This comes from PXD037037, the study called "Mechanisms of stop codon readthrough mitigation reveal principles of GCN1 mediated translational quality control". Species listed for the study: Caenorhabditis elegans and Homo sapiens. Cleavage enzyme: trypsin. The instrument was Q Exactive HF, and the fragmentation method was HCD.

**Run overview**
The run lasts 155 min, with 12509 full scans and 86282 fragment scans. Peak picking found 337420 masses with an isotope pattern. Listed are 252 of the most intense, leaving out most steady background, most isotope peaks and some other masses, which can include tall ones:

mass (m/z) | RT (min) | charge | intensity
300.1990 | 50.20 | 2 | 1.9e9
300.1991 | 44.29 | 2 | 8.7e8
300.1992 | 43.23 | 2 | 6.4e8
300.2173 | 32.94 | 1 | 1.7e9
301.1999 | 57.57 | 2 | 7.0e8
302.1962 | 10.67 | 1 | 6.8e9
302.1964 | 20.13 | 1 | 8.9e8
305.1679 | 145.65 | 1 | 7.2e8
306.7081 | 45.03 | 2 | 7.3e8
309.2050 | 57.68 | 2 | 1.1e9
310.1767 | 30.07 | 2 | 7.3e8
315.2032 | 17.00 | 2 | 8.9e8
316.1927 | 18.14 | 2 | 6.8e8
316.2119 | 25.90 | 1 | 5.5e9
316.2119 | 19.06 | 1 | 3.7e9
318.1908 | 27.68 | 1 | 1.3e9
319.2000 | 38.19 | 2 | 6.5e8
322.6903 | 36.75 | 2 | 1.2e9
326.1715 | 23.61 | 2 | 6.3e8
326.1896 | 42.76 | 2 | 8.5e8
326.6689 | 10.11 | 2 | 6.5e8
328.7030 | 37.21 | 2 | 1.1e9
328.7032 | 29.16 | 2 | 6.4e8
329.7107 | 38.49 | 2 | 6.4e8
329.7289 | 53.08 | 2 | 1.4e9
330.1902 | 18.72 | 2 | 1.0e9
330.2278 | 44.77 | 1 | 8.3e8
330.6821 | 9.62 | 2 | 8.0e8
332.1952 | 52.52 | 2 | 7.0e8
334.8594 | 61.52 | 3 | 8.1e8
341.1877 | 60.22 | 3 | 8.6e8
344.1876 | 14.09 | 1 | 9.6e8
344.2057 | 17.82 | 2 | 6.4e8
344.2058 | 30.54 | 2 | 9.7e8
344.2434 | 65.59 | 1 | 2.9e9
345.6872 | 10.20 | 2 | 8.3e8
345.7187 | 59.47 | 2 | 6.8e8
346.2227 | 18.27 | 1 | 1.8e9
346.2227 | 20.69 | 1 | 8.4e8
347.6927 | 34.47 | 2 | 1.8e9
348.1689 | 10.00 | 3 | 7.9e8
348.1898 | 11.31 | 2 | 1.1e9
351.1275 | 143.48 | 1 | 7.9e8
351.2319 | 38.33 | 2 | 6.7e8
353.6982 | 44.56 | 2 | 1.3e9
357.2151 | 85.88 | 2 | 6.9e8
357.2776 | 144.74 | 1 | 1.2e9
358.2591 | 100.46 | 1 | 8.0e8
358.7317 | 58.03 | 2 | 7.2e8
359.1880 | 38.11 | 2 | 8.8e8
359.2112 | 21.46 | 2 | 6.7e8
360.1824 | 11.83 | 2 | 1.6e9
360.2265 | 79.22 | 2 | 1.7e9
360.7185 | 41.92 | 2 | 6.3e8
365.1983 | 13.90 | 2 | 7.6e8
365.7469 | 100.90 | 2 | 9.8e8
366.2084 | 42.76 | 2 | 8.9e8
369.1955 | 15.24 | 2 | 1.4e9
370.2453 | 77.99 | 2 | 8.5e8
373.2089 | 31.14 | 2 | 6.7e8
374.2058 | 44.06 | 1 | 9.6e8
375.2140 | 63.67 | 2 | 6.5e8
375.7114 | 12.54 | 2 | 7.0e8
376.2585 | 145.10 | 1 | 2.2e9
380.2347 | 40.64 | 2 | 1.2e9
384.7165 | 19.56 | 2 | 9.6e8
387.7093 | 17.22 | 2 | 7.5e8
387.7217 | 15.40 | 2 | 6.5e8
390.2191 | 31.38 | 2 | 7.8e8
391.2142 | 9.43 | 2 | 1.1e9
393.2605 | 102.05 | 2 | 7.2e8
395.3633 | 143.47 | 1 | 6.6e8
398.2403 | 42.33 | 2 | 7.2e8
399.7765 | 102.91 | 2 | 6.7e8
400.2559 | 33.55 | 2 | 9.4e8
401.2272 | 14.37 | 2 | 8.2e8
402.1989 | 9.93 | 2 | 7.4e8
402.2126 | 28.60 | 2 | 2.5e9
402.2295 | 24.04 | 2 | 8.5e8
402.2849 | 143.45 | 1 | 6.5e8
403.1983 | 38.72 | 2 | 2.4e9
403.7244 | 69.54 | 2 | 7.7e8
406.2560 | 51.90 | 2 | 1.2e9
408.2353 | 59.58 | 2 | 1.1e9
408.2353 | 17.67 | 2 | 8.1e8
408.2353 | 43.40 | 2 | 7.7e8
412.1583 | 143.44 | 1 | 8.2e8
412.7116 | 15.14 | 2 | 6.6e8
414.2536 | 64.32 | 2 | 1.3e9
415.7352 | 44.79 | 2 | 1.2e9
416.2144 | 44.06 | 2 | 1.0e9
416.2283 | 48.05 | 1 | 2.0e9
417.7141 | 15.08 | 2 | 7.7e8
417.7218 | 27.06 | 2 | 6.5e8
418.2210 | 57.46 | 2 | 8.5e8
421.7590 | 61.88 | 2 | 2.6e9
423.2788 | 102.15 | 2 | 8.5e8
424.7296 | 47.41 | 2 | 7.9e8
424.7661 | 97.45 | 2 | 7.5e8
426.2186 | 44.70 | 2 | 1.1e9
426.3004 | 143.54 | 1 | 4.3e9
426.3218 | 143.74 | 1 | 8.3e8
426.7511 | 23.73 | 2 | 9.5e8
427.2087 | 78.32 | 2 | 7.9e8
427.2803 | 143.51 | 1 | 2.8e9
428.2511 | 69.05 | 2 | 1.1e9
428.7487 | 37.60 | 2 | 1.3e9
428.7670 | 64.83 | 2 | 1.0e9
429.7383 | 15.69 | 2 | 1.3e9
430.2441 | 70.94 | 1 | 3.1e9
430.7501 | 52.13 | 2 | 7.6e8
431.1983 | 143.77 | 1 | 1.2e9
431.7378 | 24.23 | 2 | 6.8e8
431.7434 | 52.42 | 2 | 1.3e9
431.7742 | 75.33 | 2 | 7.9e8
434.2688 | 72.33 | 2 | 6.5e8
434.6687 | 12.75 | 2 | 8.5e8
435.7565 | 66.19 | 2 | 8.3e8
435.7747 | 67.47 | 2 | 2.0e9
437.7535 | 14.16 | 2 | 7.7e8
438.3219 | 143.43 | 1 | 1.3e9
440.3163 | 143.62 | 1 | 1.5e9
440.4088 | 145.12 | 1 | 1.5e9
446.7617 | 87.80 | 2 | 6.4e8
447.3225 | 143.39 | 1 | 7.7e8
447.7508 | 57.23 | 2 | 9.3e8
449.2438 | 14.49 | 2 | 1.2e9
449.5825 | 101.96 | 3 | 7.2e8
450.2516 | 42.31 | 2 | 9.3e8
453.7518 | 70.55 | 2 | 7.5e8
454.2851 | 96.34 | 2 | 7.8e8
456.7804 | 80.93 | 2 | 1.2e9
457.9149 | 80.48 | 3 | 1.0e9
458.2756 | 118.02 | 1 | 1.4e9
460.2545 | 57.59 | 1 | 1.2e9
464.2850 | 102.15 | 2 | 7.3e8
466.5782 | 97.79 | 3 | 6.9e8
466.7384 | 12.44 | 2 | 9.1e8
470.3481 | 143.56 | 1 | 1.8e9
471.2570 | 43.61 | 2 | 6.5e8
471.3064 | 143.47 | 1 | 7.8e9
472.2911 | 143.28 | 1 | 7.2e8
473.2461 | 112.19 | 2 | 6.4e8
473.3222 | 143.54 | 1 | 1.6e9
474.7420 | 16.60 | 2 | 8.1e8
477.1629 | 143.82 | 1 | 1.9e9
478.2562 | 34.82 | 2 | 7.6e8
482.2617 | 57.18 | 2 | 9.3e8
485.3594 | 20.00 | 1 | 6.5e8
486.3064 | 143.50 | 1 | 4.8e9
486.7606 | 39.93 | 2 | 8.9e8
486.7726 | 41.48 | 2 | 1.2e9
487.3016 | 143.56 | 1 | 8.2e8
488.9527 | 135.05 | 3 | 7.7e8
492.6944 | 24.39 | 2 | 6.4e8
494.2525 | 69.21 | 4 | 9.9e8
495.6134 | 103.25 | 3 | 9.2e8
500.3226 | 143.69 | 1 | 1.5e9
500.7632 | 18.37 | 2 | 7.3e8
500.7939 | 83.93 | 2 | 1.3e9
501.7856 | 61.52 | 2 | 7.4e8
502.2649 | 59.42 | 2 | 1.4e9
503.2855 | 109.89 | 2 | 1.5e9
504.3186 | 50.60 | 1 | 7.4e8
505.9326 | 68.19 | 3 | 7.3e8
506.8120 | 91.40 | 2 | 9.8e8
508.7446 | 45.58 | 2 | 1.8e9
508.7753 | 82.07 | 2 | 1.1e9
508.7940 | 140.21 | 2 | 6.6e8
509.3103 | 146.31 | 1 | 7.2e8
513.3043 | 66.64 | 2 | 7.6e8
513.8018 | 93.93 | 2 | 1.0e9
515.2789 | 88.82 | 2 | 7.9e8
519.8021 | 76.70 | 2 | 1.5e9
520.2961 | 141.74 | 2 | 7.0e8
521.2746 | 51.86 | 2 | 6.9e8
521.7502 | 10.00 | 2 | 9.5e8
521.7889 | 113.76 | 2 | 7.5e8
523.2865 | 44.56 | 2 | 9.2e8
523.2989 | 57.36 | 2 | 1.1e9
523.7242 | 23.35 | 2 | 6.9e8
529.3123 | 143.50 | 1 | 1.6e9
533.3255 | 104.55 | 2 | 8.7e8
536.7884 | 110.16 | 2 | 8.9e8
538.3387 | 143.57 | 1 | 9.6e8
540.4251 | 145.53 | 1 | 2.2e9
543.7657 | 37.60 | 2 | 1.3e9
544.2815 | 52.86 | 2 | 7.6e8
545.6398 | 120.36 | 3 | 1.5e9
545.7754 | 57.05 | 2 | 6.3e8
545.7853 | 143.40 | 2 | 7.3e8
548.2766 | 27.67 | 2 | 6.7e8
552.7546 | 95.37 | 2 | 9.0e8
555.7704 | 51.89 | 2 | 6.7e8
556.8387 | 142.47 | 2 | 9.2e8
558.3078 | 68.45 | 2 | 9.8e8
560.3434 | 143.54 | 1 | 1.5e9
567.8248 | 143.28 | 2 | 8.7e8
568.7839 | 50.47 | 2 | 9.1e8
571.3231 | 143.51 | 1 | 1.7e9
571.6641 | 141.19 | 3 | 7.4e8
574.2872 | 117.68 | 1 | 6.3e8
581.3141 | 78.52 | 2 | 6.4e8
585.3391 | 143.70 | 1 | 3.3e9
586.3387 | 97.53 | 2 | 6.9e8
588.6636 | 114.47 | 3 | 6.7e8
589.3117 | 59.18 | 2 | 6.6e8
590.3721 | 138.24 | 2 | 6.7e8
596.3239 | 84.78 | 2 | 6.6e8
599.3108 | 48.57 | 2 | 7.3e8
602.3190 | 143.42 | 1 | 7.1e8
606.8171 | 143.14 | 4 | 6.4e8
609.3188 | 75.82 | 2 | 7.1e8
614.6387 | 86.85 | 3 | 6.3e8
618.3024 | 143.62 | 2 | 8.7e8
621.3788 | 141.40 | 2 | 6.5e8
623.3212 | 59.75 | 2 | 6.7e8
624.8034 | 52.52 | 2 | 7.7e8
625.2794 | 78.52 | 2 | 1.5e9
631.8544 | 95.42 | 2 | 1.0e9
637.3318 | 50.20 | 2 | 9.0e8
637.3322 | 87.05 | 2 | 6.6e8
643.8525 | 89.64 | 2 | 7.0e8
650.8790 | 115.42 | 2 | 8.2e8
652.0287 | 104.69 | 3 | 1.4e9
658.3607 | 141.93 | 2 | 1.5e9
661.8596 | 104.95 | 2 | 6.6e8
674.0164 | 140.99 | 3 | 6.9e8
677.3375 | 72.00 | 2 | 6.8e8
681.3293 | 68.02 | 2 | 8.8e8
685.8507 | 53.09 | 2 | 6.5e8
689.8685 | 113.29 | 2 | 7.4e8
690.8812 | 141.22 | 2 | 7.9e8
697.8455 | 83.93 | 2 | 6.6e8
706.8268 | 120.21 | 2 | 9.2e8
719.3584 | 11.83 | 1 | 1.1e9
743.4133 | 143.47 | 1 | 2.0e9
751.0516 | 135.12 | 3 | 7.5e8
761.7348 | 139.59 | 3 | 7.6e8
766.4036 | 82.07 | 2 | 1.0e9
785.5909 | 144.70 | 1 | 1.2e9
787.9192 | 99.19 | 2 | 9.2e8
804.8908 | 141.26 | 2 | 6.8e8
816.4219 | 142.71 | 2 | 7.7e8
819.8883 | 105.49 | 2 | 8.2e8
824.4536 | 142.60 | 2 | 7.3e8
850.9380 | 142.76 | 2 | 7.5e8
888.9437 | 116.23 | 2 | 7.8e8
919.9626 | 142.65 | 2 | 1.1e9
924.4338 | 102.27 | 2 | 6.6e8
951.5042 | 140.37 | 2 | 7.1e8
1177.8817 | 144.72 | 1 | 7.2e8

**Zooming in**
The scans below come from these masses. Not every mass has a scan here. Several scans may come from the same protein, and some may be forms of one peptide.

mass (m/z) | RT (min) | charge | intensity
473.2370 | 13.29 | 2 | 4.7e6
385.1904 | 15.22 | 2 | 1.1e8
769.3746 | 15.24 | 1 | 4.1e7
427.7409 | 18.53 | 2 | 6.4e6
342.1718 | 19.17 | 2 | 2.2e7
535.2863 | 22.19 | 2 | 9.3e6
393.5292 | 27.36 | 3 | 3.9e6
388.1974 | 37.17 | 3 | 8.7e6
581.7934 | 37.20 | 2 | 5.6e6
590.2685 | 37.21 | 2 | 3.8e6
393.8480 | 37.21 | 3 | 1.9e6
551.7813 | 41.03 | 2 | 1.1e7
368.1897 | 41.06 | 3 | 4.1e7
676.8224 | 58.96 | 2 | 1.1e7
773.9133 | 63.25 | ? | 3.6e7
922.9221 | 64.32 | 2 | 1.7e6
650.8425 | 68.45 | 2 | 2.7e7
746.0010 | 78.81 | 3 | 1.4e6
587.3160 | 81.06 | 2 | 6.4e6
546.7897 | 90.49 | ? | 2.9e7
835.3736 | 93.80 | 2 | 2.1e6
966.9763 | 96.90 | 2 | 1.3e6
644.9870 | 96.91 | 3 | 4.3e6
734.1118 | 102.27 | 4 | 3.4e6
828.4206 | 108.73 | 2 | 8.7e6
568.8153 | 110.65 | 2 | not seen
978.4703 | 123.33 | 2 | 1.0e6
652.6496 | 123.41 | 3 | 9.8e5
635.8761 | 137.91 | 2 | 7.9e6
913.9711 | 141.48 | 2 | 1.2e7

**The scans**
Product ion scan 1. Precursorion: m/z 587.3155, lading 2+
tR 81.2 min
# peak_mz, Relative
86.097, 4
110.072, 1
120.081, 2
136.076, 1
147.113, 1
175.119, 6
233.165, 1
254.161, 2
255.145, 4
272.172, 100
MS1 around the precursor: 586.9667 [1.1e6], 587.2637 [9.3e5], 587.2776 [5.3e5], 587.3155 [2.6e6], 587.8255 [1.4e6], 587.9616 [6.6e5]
Suggested sequence: no reliable match

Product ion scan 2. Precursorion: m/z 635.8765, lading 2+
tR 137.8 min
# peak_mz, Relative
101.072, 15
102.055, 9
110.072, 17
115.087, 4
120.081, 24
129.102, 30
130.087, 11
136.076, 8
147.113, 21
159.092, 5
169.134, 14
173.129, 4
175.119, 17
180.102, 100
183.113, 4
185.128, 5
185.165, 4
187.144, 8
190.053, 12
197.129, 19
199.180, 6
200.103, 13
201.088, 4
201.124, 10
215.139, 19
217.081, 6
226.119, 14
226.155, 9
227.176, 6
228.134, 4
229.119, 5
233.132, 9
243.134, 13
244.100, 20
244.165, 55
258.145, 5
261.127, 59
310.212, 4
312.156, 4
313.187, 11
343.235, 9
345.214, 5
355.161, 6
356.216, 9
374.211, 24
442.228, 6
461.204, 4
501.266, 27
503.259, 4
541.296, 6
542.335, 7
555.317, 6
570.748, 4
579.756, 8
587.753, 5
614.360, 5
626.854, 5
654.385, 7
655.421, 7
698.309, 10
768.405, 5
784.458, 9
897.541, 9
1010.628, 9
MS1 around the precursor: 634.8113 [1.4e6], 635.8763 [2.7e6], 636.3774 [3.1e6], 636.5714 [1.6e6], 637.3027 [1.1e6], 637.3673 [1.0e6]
Suggested sequence: LM[Oxidation]LLEIAQVPK (0.99)
Marked peaks:
- 101.072: immonium Q
- 102.055: immonium E
- 129.102: y1-H2O
- 130.087: y1-NH3
- 147.113: y1
- 197.129: b2-CH4SO
- 226.155: y2-H2O
- 233.132: a2
- 244.165: y2
- 261.127: b2
- 310.212: b3-CH4SO
- 313.187: IAQ internal
- 343.235: y3
- 356.216: LLE internal
- 374.211: b3
- 442.228: EIAQ internal
- 542.335: y5
- 655.421: y6
- 784.458: y7
- 897.541: y8
- 1010.628: y9

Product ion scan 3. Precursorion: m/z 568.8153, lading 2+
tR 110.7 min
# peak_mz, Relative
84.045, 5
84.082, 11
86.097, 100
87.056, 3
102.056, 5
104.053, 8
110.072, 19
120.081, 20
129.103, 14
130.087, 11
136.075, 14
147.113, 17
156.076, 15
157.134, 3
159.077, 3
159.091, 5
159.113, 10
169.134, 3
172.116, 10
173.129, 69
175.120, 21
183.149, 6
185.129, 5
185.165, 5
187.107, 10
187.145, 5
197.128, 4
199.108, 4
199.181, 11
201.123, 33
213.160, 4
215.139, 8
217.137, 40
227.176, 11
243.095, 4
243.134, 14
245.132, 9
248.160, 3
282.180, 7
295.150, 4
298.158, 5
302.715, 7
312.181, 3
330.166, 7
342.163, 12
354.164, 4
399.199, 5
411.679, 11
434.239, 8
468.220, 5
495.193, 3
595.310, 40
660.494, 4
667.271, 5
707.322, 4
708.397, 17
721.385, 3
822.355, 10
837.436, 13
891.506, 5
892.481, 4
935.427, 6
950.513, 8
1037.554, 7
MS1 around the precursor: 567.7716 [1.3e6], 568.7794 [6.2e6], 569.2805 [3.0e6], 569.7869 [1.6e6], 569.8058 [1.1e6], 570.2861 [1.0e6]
Suggested sequence: VSLELPWHR (0.99)
Marked peaks:
- 84.045: immonium E-H2O
- 86.097: immonium L/I
- 102.056: immonium E
- 110.072: immonium H
- 159.091: immonium W
- 159.113: a2
- 175.120: y1
- 187.107: b2
- 282.180: b3-H2O
- 295.150: y2-NH3
- 298.158: y4++
- 312.181: y2
- 330.166: SLE internal
- 595.310: y4
- 708.397: y5
- 837.436: y6
- 950.513: y7
- 1037.554: y8

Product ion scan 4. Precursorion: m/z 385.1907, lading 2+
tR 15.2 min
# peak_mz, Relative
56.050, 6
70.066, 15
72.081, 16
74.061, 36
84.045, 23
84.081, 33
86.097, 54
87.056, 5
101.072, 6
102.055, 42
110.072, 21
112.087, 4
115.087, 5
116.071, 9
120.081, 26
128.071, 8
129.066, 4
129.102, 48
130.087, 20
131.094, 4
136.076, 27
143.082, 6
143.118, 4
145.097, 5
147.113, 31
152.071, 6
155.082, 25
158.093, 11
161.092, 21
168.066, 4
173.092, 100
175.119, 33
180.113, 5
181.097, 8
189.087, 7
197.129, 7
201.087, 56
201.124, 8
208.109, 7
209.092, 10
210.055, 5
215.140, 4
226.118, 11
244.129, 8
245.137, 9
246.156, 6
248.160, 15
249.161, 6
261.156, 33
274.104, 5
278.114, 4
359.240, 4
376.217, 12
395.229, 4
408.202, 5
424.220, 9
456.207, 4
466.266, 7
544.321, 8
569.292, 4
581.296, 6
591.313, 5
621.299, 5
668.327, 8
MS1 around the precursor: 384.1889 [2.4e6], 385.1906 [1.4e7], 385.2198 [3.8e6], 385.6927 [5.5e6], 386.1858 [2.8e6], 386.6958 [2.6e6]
Suggested sequence: TSDAFTK (0.99)
Marked peaks:
- 74.061: a1
- 84.081: immonium K-NH3
- 120.081: immonium F
- 129.102: y1-H2O
- 130.087: y1-NH3
- 147.113: y1
- 161.092: a2
- 189.087: b2
- 248.160: y2
- 395.229: y3
- 466.266: y4
- 581.296: y5
- 668.327: y6

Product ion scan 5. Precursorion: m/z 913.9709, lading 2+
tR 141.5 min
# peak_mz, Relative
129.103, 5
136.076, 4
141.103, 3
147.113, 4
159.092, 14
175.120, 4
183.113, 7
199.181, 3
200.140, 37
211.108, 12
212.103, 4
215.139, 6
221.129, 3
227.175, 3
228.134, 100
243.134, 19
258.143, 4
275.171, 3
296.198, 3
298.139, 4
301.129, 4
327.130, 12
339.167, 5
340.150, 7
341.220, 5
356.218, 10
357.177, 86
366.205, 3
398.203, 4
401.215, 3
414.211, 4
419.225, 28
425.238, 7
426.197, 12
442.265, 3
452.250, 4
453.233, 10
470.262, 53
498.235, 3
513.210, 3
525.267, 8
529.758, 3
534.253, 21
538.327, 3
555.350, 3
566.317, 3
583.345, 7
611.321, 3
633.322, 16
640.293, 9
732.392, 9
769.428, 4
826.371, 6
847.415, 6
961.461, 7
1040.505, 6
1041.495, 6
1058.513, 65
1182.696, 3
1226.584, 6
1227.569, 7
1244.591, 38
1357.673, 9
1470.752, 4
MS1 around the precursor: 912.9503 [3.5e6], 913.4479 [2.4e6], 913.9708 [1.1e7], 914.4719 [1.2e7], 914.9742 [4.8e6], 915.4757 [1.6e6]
Suggested sequence: NLELIWPNDVVDGSQK (0.99)
Marked peaks:
- 129.103: y1-H2O
- 147.113: y1
- 159.092: immonium W
- 199.181: LI-CO internal
- 200.140: a2
- 211.108: b2-NH3
- 212.103: PN internal
- 215.139: LE-CO internal
- 227.175: LI internal
- 228.134: b2
- 243.134: LE internal
- 258.143: y2-NH3
- 275.171: y2
- 327.130: PND internal
- 339.167: b3-H2O
- 340.150: b3-NH3
- 356.218: LEL internal
- 357.177: b3
- 401.215: y4-H2O
- 419.225: y4
- 426.197: PNDV internal
- 442.265: a4
- 452.250: b4-H2O
- 453.233: b4-NH3
- 470.262: b4
- 513.210: WPND internal
- 525.267: PNDVV internal
- 529.758: y10++
- 534.253: y5
- 555.350: a5
- 566.317: b5-NH3
- 583.345: b5
- 633.322: y6
- 640.293: PNDVVD internal
- 732.392: y7
- 769.428: b6
- 847.415: y8
- 961.461: y9
- 1040.505: y10-H2O
- 1041.495: y10-NH3
- 1058.513: y10
- 1226.584: y11-H2O
- 1227.569: y11-NH3
- 1244.591: y11
- 1357.673: y12
- 1470.752: y13

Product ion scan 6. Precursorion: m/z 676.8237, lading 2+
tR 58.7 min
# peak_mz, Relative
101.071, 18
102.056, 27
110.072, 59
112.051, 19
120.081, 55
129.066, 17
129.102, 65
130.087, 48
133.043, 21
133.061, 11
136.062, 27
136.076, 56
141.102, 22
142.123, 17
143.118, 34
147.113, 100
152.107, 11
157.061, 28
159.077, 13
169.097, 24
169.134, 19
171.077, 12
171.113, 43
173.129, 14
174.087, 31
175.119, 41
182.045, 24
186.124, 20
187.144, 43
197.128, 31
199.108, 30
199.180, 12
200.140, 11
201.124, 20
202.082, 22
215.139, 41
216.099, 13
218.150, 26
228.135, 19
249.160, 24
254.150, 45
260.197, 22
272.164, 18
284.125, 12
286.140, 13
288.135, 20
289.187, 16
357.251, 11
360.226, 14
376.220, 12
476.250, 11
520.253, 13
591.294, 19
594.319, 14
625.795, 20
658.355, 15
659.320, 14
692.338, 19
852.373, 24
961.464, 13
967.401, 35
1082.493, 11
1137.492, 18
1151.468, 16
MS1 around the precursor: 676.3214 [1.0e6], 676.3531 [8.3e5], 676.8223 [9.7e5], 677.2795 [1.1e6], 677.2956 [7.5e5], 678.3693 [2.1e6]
Suggested sequence: LTGLDC[Carbamidomethyl]TAC[Carbamidomethyl]AAAK via the M+1 peak (0.99)
Marked peaks:
- 129.102: y1-H2O
- 130.087: y1-NH3
- 133.043: immonium C(cam)
- 147.113: y1
- 187.144: a2
- 197.128: b2-H2O
- 200.140: y2-H2O
- 201.124: y2-NH3
- 215.139: b2
- 218.150: y2
- 254.150: b3-H2O
- 272.164: b3
- 286.140: GLD internal
- 289.187: y3
- 360.226: y4
- 520.253: y5
- 591.294: y6
- 692.338: y7
- 852.373: y8
- 967.401: y9
- 1137.492: y11

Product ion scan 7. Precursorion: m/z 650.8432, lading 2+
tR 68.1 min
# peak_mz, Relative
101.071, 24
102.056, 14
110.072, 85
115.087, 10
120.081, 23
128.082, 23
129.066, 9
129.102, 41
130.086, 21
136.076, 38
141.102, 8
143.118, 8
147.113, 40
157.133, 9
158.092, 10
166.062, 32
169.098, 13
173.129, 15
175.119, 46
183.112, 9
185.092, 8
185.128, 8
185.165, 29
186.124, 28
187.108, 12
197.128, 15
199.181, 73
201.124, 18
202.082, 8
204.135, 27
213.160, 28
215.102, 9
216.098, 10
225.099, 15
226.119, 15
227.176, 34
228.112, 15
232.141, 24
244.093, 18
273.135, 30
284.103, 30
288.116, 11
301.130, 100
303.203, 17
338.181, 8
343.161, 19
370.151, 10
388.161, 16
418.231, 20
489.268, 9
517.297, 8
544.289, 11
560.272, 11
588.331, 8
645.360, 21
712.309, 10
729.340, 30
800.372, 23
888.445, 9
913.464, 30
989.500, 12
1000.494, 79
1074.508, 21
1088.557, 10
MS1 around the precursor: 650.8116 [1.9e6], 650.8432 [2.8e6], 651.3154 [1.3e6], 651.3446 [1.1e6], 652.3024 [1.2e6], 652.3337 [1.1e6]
Suggested sequence: LLADNEGAVDVGK (0.99)
Marked peaks:
- 102.056: immonium E
- 129.102: y1-H2O
- 130.086: y1-NH3
- 147.113: y1
- 186.124: y2-H2O
- 187.108: y2-NH3
- 199.181: a2
- 204.135: y2
- 227.176: b2
- 303.203: y3
- 343.161: GAVD internal
- 418.231: y4
- 517.297: y5
- 588.331: y6
- 645.360: y7
- 888.445: y9
- 1074.508: y11

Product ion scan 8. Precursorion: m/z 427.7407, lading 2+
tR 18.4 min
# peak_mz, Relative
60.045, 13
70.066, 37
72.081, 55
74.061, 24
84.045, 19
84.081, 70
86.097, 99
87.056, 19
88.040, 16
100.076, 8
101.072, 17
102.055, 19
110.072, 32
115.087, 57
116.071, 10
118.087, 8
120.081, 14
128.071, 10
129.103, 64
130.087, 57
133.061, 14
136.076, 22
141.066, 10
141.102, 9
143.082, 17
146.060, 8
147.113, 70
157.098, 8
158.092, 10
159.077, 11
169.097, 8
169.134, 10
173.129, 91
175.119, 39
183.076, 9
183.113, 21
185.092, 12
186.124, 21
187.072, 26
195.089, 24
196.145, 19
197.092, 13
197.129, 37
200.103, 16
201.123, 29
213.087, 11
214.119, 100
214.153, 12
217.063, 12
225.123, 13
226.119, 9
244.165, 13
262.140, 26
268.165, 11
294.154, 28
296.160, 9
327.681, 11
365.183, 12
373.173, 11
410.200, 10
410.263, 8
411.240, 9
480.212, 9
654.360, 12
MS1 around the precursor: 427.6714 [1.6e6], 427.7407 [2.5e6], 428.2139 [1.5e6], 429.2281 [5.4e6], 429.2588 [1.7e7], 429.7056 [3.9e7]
Suggested sequence: SLGHVVDK (0.90)
Marked peaks:
- 60.045: a1
- 72.081: immonium V
- 84.081: immonium K-NH3
- 86.097: immonium L/I
- 88.040: immonium D
- 110.072: immonium H
- 129.103: y1-H2O
- 130.087: y1-NH3
- 147.113: y1
- 173.129: a2
- 183.113: b2-H2O
- 201.123: b2
- 262.140: y2
- 294.154: GHV internal
- 327.681: y6++
- 654.360: y6

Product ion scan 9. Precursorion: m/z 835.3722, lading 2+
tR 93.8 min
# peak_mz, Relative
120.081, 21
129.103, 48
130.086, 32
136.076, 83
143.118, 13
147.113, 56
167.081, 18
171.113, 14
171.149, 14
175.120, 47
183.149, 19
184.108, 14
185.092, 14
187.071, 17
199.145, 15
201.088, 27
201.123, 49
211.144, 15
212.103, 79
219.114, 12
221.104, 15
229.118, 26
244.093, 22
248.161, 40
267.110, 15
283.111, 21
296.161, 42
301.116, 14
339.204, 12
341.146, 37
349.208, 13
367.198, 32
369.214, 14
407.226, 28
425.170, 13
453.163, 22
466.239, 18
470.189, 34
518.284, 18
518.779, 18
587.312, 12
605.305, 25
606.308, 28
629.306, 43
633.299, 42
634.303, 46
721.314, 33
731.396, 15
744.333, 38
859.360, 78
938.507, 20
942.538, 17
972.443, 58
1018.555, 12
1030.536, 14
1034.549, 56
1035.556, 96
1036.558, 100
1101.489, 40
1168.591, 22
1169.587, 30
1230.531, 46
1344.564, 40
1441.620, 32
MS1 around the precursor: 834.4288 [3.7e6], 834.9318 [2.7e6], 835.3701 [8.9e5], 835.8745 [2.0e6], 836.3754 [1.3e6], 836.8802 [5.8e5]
Suggested sequence: VEPNEEIDDYSGFR (0.99)
Marked peaks:
- 120.081: immonium F
- 136.076: immonium Y
- 175.120: y1
- 201.123: a2
- 229.118: b2
- 341.146: EPN internal
- 466.239: y4
- 470.189: EPNE internal
- 629.306: y5
- 721.314: y12++
- 744.333: y6
- 859.360: y7
- 972.443: y8
- 1101.489: y9
- 1230.531: y10
- 1344.564: y11
- 1441.620: y12

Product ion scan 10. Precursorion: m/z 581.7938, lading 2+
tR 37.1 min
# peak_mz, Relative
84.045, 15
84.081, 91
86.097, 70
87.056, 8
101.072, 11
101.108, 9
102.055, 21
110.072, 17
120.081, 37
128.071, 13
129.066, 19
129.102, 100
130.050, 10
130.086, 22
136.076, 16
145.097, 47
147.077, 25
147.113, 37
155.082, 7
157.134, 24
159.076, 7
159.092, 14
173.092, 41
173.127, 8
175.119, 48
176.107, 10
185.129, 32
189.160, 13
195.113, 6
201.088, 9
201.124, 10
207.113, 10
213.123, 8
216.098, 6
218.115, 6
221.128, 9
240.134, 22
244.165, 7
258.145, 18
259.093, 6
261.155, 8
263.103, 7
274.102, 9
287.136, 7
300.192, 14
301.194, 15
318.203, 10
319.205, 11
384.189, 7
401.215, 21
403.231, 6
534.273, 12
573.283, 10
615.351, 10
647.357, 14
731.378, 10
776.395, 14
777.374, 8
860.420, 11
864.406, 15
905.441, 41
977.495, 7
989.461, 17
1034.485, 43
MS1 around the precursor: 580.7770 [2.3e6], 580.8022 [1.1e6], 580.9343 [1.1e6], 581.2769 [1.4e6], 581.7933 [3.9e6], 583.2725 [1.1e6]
Suggested sequence: KEEELMVER (0.99)
Marked peaks:
- 84.045: immonium E-H2O
- 84.081: immonium K-NH3
- 86.097: immonium L/I
- 101.108: a1
- 102.055: immonium E
- 175.119: y1
- 240.134: b2-H2O
- 258.145: b2
- 287.136: y2-NH3
- 403.231: y3
- 534.273: y4
- 573.283: p-NH3++
- 647.357: y5
- 776.395: y6
- 905.441: y7
- 1034.485: y8

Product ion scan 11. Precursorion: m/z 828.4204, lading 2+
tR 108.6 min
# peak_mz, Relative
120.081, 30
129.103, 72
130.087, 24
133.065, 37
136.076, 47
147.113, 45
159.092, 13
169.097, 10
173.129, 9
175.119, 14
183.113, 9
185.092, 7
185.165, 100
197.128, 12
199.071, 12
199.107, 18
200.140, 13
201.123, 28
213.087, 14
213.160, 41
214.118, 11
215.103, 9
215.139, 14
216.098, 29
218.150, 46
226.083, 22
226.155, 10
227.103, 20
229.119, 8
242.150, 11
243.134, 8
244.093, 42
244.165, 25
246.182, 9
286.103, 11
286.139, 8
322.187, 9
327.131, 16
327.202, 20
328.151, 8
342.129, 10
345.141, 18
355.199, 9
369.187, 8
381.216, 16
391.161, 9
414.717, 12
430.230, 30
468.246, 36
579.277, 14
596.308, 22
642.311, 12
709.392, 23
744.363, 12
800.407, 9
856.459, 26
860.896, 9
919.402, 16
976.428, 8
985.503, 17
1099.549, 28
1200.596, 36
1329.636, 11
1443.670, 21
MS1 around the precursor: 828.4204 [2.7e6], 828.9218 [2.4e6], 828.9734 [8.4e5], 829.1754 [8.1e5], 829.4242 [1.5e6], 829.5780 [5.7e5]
Suggested sequence: LVNETNEFLQSYAK (0.99)
Marked peaks:
- 120.081: immonium F
- 129.103: y1-H2O
- 130.087: y1-NH3
- 136.076: immonium Y
- 147.113: y1
- 185.165: a2
- 200.140: y2-H2O
- 201.123: y2-NH3
- 213.160: b2
- 214.118: VN internal
- 216.098: TN internal
- 218.150: y2
- 226.083: NE-H2O internal
- 242.150: LQ internal
- 244.093: NE internal
- 327.131: NET-H2O internal
- 327.202: b3
- 345.141: NET internal
- 381.216: y3
- 391.161: NEF internal
- 468.246: y4
- 579.277: y5-NH3
- 596.308: y5
- 709.392: y6
- 856.459: y7
- 985.503: y8
- 1099.549: y9
- 1200.596: y10
- 1329.636: y11
- 1443.670: y12

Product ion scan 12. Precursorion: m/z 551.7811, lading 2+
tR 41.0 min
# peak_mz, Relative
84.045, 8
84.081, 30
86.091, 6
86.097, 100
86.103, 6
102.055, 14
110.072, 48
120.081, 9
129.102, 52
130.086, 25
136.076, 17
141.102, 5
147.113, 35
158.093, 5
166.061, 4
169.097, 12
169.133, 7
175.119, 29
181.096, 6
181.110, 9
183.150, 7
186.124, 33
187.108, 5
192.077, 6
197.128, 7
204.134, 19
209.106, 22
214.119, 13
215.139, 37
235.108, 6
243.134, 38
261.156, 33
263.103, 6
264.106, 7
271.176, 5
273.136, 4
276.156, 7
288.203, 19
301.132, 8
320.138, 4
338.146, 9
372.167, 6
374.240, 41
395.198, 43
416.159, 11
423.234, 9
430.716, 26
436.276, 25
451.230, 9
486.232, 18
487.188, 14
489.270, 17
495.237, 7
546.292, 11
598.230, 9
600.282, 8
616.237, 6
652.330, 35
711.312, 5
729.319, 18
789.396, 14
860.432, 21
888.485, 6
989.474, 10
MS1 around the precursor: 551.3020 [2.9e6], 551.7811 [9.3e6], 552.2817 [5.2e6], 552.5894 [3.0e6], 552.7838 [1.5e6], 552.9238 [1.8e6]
Suggested sequence: IEAHYDIGGK (0.99)
Marked peaks:
- 84.045: immonium E-H2O
- 84.081: immonium K-NH3
- 86.097: immonium L/I
- 102.055: immonium E
- 110.072: immonium H
- 129.102: y1-H2O
- 130.086: y1-NH3
- 136.076: immonium Y
- 147.113: y1
- 186.124: y2-H2O
- 187.108: y2-NH3
- 204.134: y2
- 215.139: a2
- 243.134: b2
- 261.156: y3
- 273.136: HY-CO internal
- 301.132: HY internal
- 320.138: EAH-H2O internal
- 338.146: EAH internal
- 372.167: AHY internal
- 374.240: y4
- 395.198: y7++
- 416.159: HYD internal
- 423.234: a4
- 430.716: y8++
- 451.230: b4
- 486.232: y9-H2O++
- 489.270: y5
- 495.237: y9++
- 652.330: y6
- 711.312: b6-H2O
- 729.319: b6
- 789.396: y7
- 860.432: y8
- 989.474: y9

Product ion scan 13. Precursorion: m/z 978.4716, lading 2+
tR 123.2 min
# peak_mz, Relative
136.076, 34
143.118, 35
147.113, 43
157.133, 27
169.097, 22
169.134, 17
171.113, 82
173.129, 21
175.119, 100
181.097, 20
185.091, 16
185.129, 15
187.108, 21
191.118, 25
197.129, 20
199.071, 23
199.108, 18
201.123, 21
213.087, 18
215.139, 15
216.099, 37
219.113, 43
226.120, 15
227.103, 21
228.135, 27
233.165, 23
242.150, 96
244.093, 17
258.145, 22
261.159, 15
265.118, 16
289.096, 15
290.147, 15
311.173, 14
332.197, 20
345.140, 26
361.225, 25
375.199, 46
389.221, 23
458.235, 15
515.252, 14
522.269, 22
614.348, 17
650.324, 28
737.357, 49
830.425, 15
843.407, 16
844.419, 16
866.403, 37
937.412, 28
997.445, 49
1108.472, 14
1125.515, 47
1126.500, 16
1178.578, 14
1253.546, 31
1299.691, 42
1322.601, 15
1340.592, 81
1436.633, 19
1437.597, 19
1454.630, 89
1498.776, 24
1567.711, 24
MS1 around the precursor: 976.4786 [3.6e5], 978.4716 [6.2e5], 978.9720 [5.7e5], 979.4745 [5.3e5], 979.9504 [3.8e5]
Suggested sequence: AVAFLNSQQMESGAFAER (0.99)
Marked peaks:
- 143.118: a2
- 171.113: b2
- 175.119: y1
- 191.118: AF-CO internal
- 216.099: SQ internal
- 219.113: AF internal
- 228.135: LN internal
- 233.165: FL-CO internal
- 242.150: b3
- 261.159: FL internal
- 332.197: AFL internal
- 345.140: ESGA internal
- 361.225: a4
- 375.199: y3
- 389.221: b4
- 522.269: y4
- 650.324: y6
- 737.357: y7
- 866.403: y8
- 997.445: y9
- 1108.472: y10-NH3
- 1125.515: y10
- 1253.546: y11
- 1322.601: y12-H2O
- 1340.592: y12
- 1436.633: y13-H2O
- 1437.597: y13-NH3
- 1454.630: y13
- 1567.711: y14

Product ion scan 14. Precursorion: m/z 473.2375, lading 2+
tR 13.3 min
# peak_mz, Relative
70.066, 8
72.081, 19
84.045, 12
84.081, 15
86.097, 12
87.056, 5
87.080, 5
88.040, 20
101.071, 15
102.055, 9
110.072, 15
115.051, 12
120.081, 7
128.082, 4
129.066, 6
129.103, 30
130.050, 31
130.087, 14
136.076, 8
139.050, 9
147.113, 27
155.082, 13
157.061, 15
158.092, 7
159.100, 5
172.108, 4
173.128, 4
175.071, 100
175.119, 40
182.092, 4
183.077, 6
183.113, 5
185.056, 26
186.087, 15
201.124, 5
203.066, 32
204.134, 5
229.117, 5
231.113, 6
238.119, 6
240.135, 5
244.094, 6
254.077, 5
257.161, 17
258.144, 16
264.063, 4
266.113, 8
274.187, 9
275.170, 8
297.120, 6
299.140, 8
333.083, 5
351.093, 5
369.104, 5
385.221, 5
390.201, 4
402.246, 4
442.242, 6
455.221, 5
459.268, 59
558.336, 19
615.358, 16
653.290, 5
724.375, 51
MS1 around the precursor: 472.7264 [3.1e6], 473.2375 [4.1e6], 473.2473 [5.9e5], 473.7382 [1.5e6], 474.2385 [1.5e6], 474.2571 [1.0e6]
Suggested sequence: QANELDQK (0.70)
Marked peaks:
- 84.045: immonium E-H2O
- 84.081: immonium K-NH3
- 86.097: immonium L/I
- 87.056: immonium N
- 88.040: immonium D
- 101.071: a1
- 102.055: immonium E
- 129.103: y1-H2O
- 130.087: y1-NH3
- 147.113: y1
- 172.108: a2
- 182.092: b2-H2O
- 183.077: b2-NH3
- 257.161: y2-H2O
- 258.144: y2-NH3
- 275.170: y2
- 297.120: b3-NH3
- 390.201: y3
- 653.290: b6-H2O

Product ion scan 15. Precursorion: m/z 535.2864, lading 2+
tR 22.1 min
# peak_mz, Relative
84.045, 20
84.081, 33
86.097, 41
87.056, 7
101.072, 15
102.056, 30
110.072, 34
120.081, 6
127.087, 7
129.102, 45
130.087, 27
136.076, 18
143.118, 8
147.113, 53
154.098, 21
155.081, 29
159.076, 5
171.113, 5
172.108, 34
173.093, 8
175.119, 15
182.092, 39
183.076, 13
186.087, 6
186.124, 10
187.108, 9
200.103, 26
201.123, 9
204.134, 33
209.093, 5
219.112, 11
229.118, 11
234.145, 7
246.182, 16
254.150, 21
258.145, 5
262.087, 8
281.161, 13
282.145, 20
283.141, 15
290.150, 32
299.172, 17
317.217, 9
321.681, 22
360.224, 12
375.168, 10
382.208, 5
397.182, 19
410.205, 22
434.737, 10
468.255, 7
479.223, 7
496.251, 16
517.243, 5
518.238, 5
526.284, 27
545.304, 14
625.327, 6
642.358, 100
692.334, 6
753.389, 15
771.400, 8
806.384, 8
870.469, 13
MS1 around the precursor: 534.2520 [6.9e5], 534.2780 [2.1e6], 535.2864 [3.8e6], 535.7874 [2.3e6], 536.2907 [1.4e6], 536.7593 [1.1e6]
Suggested sequence: QAVEPGQNVK (0.99)
Marked peaks:
- 84.045: immonium E-H2O
- 84.081: immonium K-NH3
- 87.056: immonium N
- 101.072: a1
- 102.056: immonium E
- 127.087: PG-CO internal
- 129.102: y1-H2O
- 130.087: y1-NH3
- 143.118: AV-CO internal
- 147.113: y1
- 155.081: PG internal
- 171.113: AV internal
- 172.108: a2
- 182.092: b2-H2O
- 183.076: b2-NH3
- 186.087: GQ internal
- 200.103: b2
- 201.123: VE-CO internal
- 229.118: VE internal
- 246.182: y2
- 281.161: b3-H2O
- 282.145: b3-NH3
- 283.141: PGQ internal
- 299.172: b3
- 321.681: y6++
- 360.224: y3
- 397.182: PGQN internal
- 410.205: b4-H2O
- 496.251: PGQNV internal
- 526.284: p-H2O++
- 545.304: y5
- 625.327: y6-NH3
- 642.358: y6
- 692.334: b7-H2O
- 753.389: y7-H2O
- 771.400: y7
- 806.384: b8-H2O
- 870.469: y8

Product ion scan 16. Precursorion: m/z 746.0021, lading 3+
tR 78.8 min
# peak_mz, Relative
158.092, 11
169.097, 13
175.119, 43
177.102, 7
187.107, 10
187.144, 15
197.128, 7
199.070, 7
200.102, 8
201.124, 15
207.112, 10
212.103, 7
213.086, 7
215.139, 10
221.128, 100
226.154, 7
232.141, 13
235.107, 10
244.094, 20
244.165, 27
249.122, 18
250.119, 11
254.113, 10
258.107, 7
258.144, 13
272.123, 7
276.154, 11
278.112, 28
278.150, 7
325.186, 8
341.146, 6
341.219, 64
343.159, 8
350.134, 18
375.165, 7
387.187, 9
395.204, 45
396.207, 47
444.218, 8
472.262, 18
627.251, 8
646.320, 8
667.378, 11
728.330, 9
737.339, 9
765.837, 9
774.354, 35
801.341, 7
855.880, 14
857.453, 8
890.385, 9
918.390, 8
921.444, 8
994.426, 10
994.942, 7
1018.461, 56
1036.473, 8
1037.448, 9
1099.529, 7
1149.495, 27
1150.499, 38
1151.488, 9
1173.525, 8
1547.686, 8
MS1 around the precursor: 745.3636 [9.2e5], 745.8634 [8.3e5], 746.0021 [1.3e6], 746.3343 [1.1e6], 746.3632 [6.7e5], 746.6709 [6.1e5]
Suggested sequence: TFYNYPYNHDTSSLQEEK (0.90)
Marked peaks:
- 221.128: a2
- 249.122: b2
- 258.144: y2-H2O
- 276.154: y2
- 375.165: NYP internal
- 387.187: y3-H2O
- 627.251: PYNHD internal
- 765.837: y13-NH3++
- 774.354: y13++
- 855.880: y14++
- 921.444: y8
- 994.426: y16++
- 1018.461: y9-H2O
- 1036.473: y9
- 1173.525: y10
- 1547.686: y13

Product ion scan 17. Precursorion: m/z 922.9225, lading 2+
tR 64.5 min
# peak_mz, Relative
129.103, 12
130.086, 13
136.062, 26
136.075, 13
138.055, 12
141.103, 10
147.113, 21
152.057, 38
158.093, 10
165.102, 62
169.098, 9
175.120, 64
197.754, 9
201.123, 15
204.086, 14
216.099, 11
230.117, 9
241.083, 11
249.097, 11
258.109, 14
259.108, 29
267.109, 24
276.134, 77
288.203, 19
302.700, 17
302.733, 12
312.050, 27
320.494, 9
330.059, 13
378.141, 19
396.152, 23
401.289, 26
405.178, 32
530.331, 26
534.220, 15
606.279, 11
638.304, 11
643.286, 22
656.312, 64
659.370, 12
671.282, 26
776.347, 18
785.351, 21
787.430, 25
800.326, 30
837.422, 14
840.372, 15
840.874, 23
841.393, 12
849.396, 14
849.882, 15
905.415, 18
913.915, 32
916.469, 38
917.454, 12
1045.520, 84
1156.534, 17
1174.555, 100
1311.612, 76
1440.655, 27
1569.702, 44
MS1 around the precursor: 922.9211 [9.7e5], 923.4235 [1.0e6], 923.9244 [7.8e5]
Suggested sequence: FQEEHEEEQEELLR (0.99)
Marked peaks:
- 158.093: y1-NH3
- 175.120: y1
- 249.097: EH-H2O internal
- 258.109: QE internal
- 259.108: b2-NH3
- 267.109: EH internal
- 276.134: b2
- 288.203: y2
- 378.141: EEH-H2O internal
- 396.152: EEH internal
- 401.289: y3
- 405.178: b3
- 530.331: y4
- 534.220: b4
- 643.286: a5
- 656.312: y10++
- 659.370: y5
- 671.282: b5
- 776.347: y12-H2O++
- 785.351: y12++
- 787.430: y6
- 800.326: b6
- 840.372: y13-H2O++
- 840.874: y13-NH3++
- 849.396: y13++
- 913.915: p-H2O++
- 916.469: y7
- 1045.520: y8
- 1156.534: y9-H2O
- 1174.555: y9
- 1311.612: y10
- 1440.655: y11
- 1569.702: y12

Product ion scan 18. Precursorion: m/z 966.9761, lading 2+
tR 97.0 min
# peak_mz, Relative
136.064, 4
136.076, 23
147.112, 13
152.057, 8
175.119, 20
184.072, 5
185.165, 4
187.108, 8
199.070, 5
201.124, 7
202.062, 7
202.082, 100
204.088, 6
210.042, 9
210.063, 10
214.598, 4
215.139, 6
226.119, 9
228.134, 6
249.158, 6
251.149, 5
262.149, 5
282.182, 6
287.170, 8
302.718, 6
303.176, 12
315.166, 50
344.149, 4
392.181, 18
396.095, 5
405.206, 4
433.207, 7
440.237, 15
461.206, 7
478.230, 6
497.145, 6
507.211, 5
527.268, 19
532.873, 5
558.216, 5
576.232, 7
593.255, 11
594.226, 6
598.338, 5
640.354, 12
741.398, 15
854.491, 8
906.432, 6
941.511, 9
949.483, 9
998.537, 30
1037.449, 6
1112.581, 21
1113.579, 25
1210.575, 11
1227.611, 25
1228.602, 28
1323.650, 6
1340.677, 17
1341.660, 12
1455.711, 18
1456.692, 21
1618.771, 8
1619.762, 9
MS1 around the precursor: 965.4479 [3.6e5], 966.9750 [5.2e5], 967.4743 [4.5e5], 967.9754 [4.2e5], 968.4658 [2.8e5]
Suggested sequence: SNLYDIDNGSLTLSHQR (0.99)
Marked peaks:
- 136.076: immonium Y
- 175.119: y1
- 184.072: b2-H2O
- 201.124: SL internal
- 202.082: b2
- 215.139: LT internal
- 228.134: NL internal
- 287.170: a3
- 303.176: y2
- 315.166: b3
- 392.181: LYD internal
- 440.237: y3
- 461.206: b4-NH3
- 478.230: b4
- 507.211: YDID internal
- 527.268: y4
- 576.232: b5-NH3
- 593.255: b5
- 640.354: y5
- 741.398: y6
- 854.491: y7
- 941.511: y8
- 998.537: y9
- 1112.581: y10
- 1113.579: y10 isotope
- 1210.575: y11-NH3
- 1227.611: y11
- 1323.650: y12-NH3
- 1340.677: y12
- 1455.711: y13
- 1618.771: y14
- 1619.762: y14 isotope

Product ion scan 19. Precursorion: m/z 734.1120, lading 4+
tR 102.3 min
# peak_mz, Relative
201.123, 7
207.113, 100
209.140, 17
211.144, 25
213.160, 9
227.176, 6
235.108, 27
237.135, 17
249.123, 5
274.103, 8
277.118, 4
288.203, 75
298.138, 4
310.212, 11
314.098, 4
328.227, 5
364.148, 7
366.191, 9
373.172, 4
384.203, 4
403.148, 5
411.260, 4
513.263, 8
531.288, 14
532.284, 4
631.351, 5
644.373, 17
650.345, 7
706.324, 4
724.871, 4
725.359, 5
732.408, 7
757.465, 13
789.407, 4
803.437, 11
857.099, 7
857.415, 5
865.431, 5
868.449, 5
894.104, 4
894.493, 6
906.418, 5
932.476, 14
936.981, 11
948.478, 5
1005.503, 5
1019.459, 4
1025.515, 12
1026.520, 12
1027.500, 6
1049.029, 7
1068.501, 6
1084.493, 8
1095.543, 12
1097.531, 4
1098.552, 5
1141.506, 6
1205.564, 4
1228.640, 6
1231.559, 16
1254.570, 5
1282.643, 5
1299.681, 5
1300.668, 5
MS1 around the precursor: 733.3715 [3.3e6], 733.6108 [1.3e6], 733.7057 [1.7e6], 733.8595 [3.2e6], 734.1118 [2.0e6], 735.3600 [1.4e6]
Suggested sequence: SFESDAVVSHHADLHAGNYHLIGADLR via the M+2 peak (0.99)
Marked peaks:
- 207.113: a2
- 227.176: LI internal
- 235.108: b2
- 249.123: FE-CO internal
- 274.103: SDA internal
- 277.118: FE internal
- 288.203: y2
- 364.148: b3
- 373.172: SDAV internal
- 403.148: ESDA internal
- 531.288: y5
- 644.373: y6
- 650.345: y12++
- 757.465: y7
- 789.407: y22+++
- 868.449: y16++
- 936.981: y17++
- 1005.503: y18++
- 1019.459: b19++
- 1049.029: y19++
- 1098.552: y20++
- 1228.640: y11
- 1282.643: y12-NH3
- 1299.681: y12

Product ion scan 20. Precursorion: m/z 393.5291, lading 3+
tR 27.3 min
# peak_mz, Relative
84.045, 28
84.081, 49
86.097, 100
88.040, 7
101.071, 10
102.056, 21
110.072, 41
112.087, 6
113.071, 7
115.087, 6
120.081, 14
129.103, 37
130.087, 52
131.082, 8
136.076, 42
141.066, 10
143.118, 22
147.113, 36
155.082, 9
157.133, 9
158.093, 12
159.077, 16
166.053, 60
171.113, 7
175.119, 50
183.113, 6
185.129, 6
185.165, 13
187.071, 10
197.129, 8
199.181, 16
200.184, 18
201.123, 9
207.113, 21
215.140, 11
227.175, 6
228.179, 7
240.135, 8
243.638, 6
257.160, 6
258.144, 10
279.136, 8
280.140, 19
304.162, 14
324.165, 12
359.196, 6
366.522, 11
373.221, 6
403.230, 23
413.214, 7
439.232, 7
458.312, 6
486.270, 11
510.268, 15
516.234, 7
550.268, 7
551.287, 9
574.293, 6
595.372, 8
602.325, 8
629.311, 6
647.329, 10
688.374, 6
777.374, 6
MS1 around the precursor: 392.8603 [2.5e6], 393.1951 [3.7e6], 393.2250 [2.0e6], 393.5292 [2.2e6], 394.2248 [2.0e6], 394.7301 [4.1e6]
Against scan 10, this peptide measures about 15.99 Da heavier. Recurring here: that scan's b2, y1 and y3. Shifted by that mass: that scan's y4 to 550.268.
Suggested sequence: KEEELM[Oxidation]VER (0.99)
Marked peaks:
- 84.045: immonium E-H2O
- 84.081: immonium K-NH3
- 86.097: immonium L/I
- 102.056: immonium E
- 112.087: immonium R-NH3
- 158.093: y1-NH3
- 175.119: y1
- 240.135: b2-H2O
- 258.144: b2
- 304.162: y2
- 359.196: a3
- 403.230: y3
- 486.270: y4-CH4SO
- 516.234: b4
- 550.268: y4
- 629.311: b5

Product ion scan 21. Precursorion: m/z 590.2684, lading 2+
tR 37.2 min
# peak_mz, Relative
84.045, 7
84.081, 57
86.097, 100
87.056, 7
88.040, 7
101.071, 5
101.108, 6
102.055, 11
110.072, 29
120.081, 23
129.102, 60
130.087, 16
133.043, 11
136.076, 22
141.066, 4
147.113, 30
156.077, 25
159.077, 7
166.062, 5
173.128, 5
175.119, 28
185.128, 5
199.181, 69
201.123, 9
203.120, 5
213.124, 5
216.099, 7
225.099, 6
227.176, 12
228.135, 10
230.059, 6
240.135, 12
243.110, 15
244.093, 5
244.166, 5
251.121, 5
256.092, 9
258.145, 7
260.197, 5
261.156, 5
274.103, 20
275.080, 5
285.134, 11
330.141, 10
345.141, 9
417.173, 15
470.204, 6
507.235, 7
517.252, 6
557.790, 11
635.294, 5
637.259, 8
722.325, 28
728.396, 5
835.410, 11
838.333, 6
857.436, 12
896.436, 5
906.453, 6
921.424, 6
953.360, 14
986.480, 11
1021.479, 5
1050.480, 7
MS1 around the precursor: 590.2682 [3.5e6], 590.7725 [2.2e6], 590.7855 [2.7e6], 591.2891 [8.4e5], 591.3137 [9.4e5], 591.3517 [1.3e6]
Suggested sequence: LIDSNGYSSSH (0.99)
Marked peaks:
- 86.097: immonium L/I
- 87.056: immonium N
- 88.040: immonium D
- 110.072: immonium H
- 136.076: immonium Y
- 156.077: y1
- 199.181: a2
- 225.099: y2-H2O
- 227.176: b2
- 243.110: y2
- 330.141: y3
- 417.173: y4
- 637.259: y6
- 838.333: y8
- 953.360: y9

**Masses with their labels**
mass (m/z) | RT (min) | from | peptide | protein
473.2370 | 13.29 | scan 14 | QANELDQK (uncertain) | lcmt-1, if the peptide is right
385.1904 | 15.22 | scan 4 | TSDAFTK | lcmt-1
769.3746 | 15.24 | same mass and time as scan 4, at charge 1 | TSDAFTK | lcmt-1
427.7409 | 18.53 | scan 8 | SLGHVVDK | rml-1
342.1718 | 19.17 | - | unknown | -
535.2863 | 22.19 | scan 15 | QAVEPGQNVK | tep-1
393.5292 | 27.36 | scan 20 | KEEELM[Oxidation]VER | tep-1
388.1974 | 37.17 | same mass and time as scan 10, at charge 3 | KEEELMVER | tep-1
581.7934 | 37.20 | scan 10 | KEEELMVER | tep-1
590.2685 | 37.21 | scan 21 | LIDSNGYSSSH | srr-4
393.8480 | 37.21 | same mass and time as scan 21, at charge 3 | LIDSNGYSSSH | srr-4
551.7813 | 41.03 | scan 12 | IEAHYDIGGK | tep-1
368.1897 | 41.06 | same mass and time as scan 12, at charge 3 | IEAHYDIGGK | tep-1
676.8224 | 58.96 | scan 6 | LTGLDC[Carbamidomethyl]TAC[Carbamidomethyl]AAAK via the M+1 peak | srr-4
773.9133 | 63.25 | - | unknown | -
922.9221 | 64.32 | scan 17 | FQEEHEEEQEELLR | lep-2
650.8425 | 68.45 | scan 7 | LLADNEGAVDVGK | tep-1
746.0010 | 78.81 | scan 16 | TFYNYPYNHDTSSLQEEK | tep-1
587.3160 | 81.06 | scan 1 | unknown | -
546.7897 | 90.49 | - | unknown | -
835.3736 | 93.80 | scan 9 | VEPNEEIDDYSGFR | srr-4
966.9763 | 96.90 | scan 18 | SNLYDIDNGSLTLSHQR | rml-1
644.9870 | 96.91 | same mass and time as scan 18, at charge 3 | SNLYDIDNGSLTLSHQR | rml-1
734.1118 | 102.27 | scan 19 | SFESDAVVSHHADLHAGNYHLIGADLR via the M+2 peak | lcmt-1
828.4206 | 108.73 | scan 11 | LVNETNEFLQSYAK | srr-4
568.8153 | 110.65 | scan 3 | VSLELPWHR | tep-1
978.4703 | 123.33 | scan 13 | AVAFLNSQQMESGAFAER | tep-1
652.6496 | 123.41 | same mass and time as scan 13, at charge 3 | AVAFLNSQQMESGAFAER | tep-1
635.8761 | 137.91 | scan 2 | LM[Oxidation]LLEIAQVPK | rml-1
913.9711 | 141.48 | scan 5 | NLELIWPNDVVDGSQK | tep-1

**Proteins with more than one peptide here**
- Scans 2, 8 and 18: 3 peptides of UTP--glucose-1-phosphate uridylyltransferase (rml-1, Q9XUS5). These scans cover residues 106-113, 316-326 and 420-436 of its 522 residues.
- Scans 3, 5, 7, 10, 12, 13, 15, 16 and 20: 8 peptides of TEP1-F (tep-1, Q7YTU0). These scans cover residues 280-288, 304-312, 416-433, 461-470, 497-509, 599-608, 950-965 and 1084-1101 of its 1516 residues.
- Scans 4 and 19: 2 peptides of Leucine carboxyl methyltransferase 1 (lcmt-1, P46554). These scans cover residues 157-183 and 243-249 of its 333 residues. Scan 14 may belong here too.
- Scans 6, 9, 11 and 21: 4 peptides of Serpentine Receptor, class R (srr-4, O44618). These scans cover residues 35-47, 133-146, 252-265 and 393-403 of its 403 residues.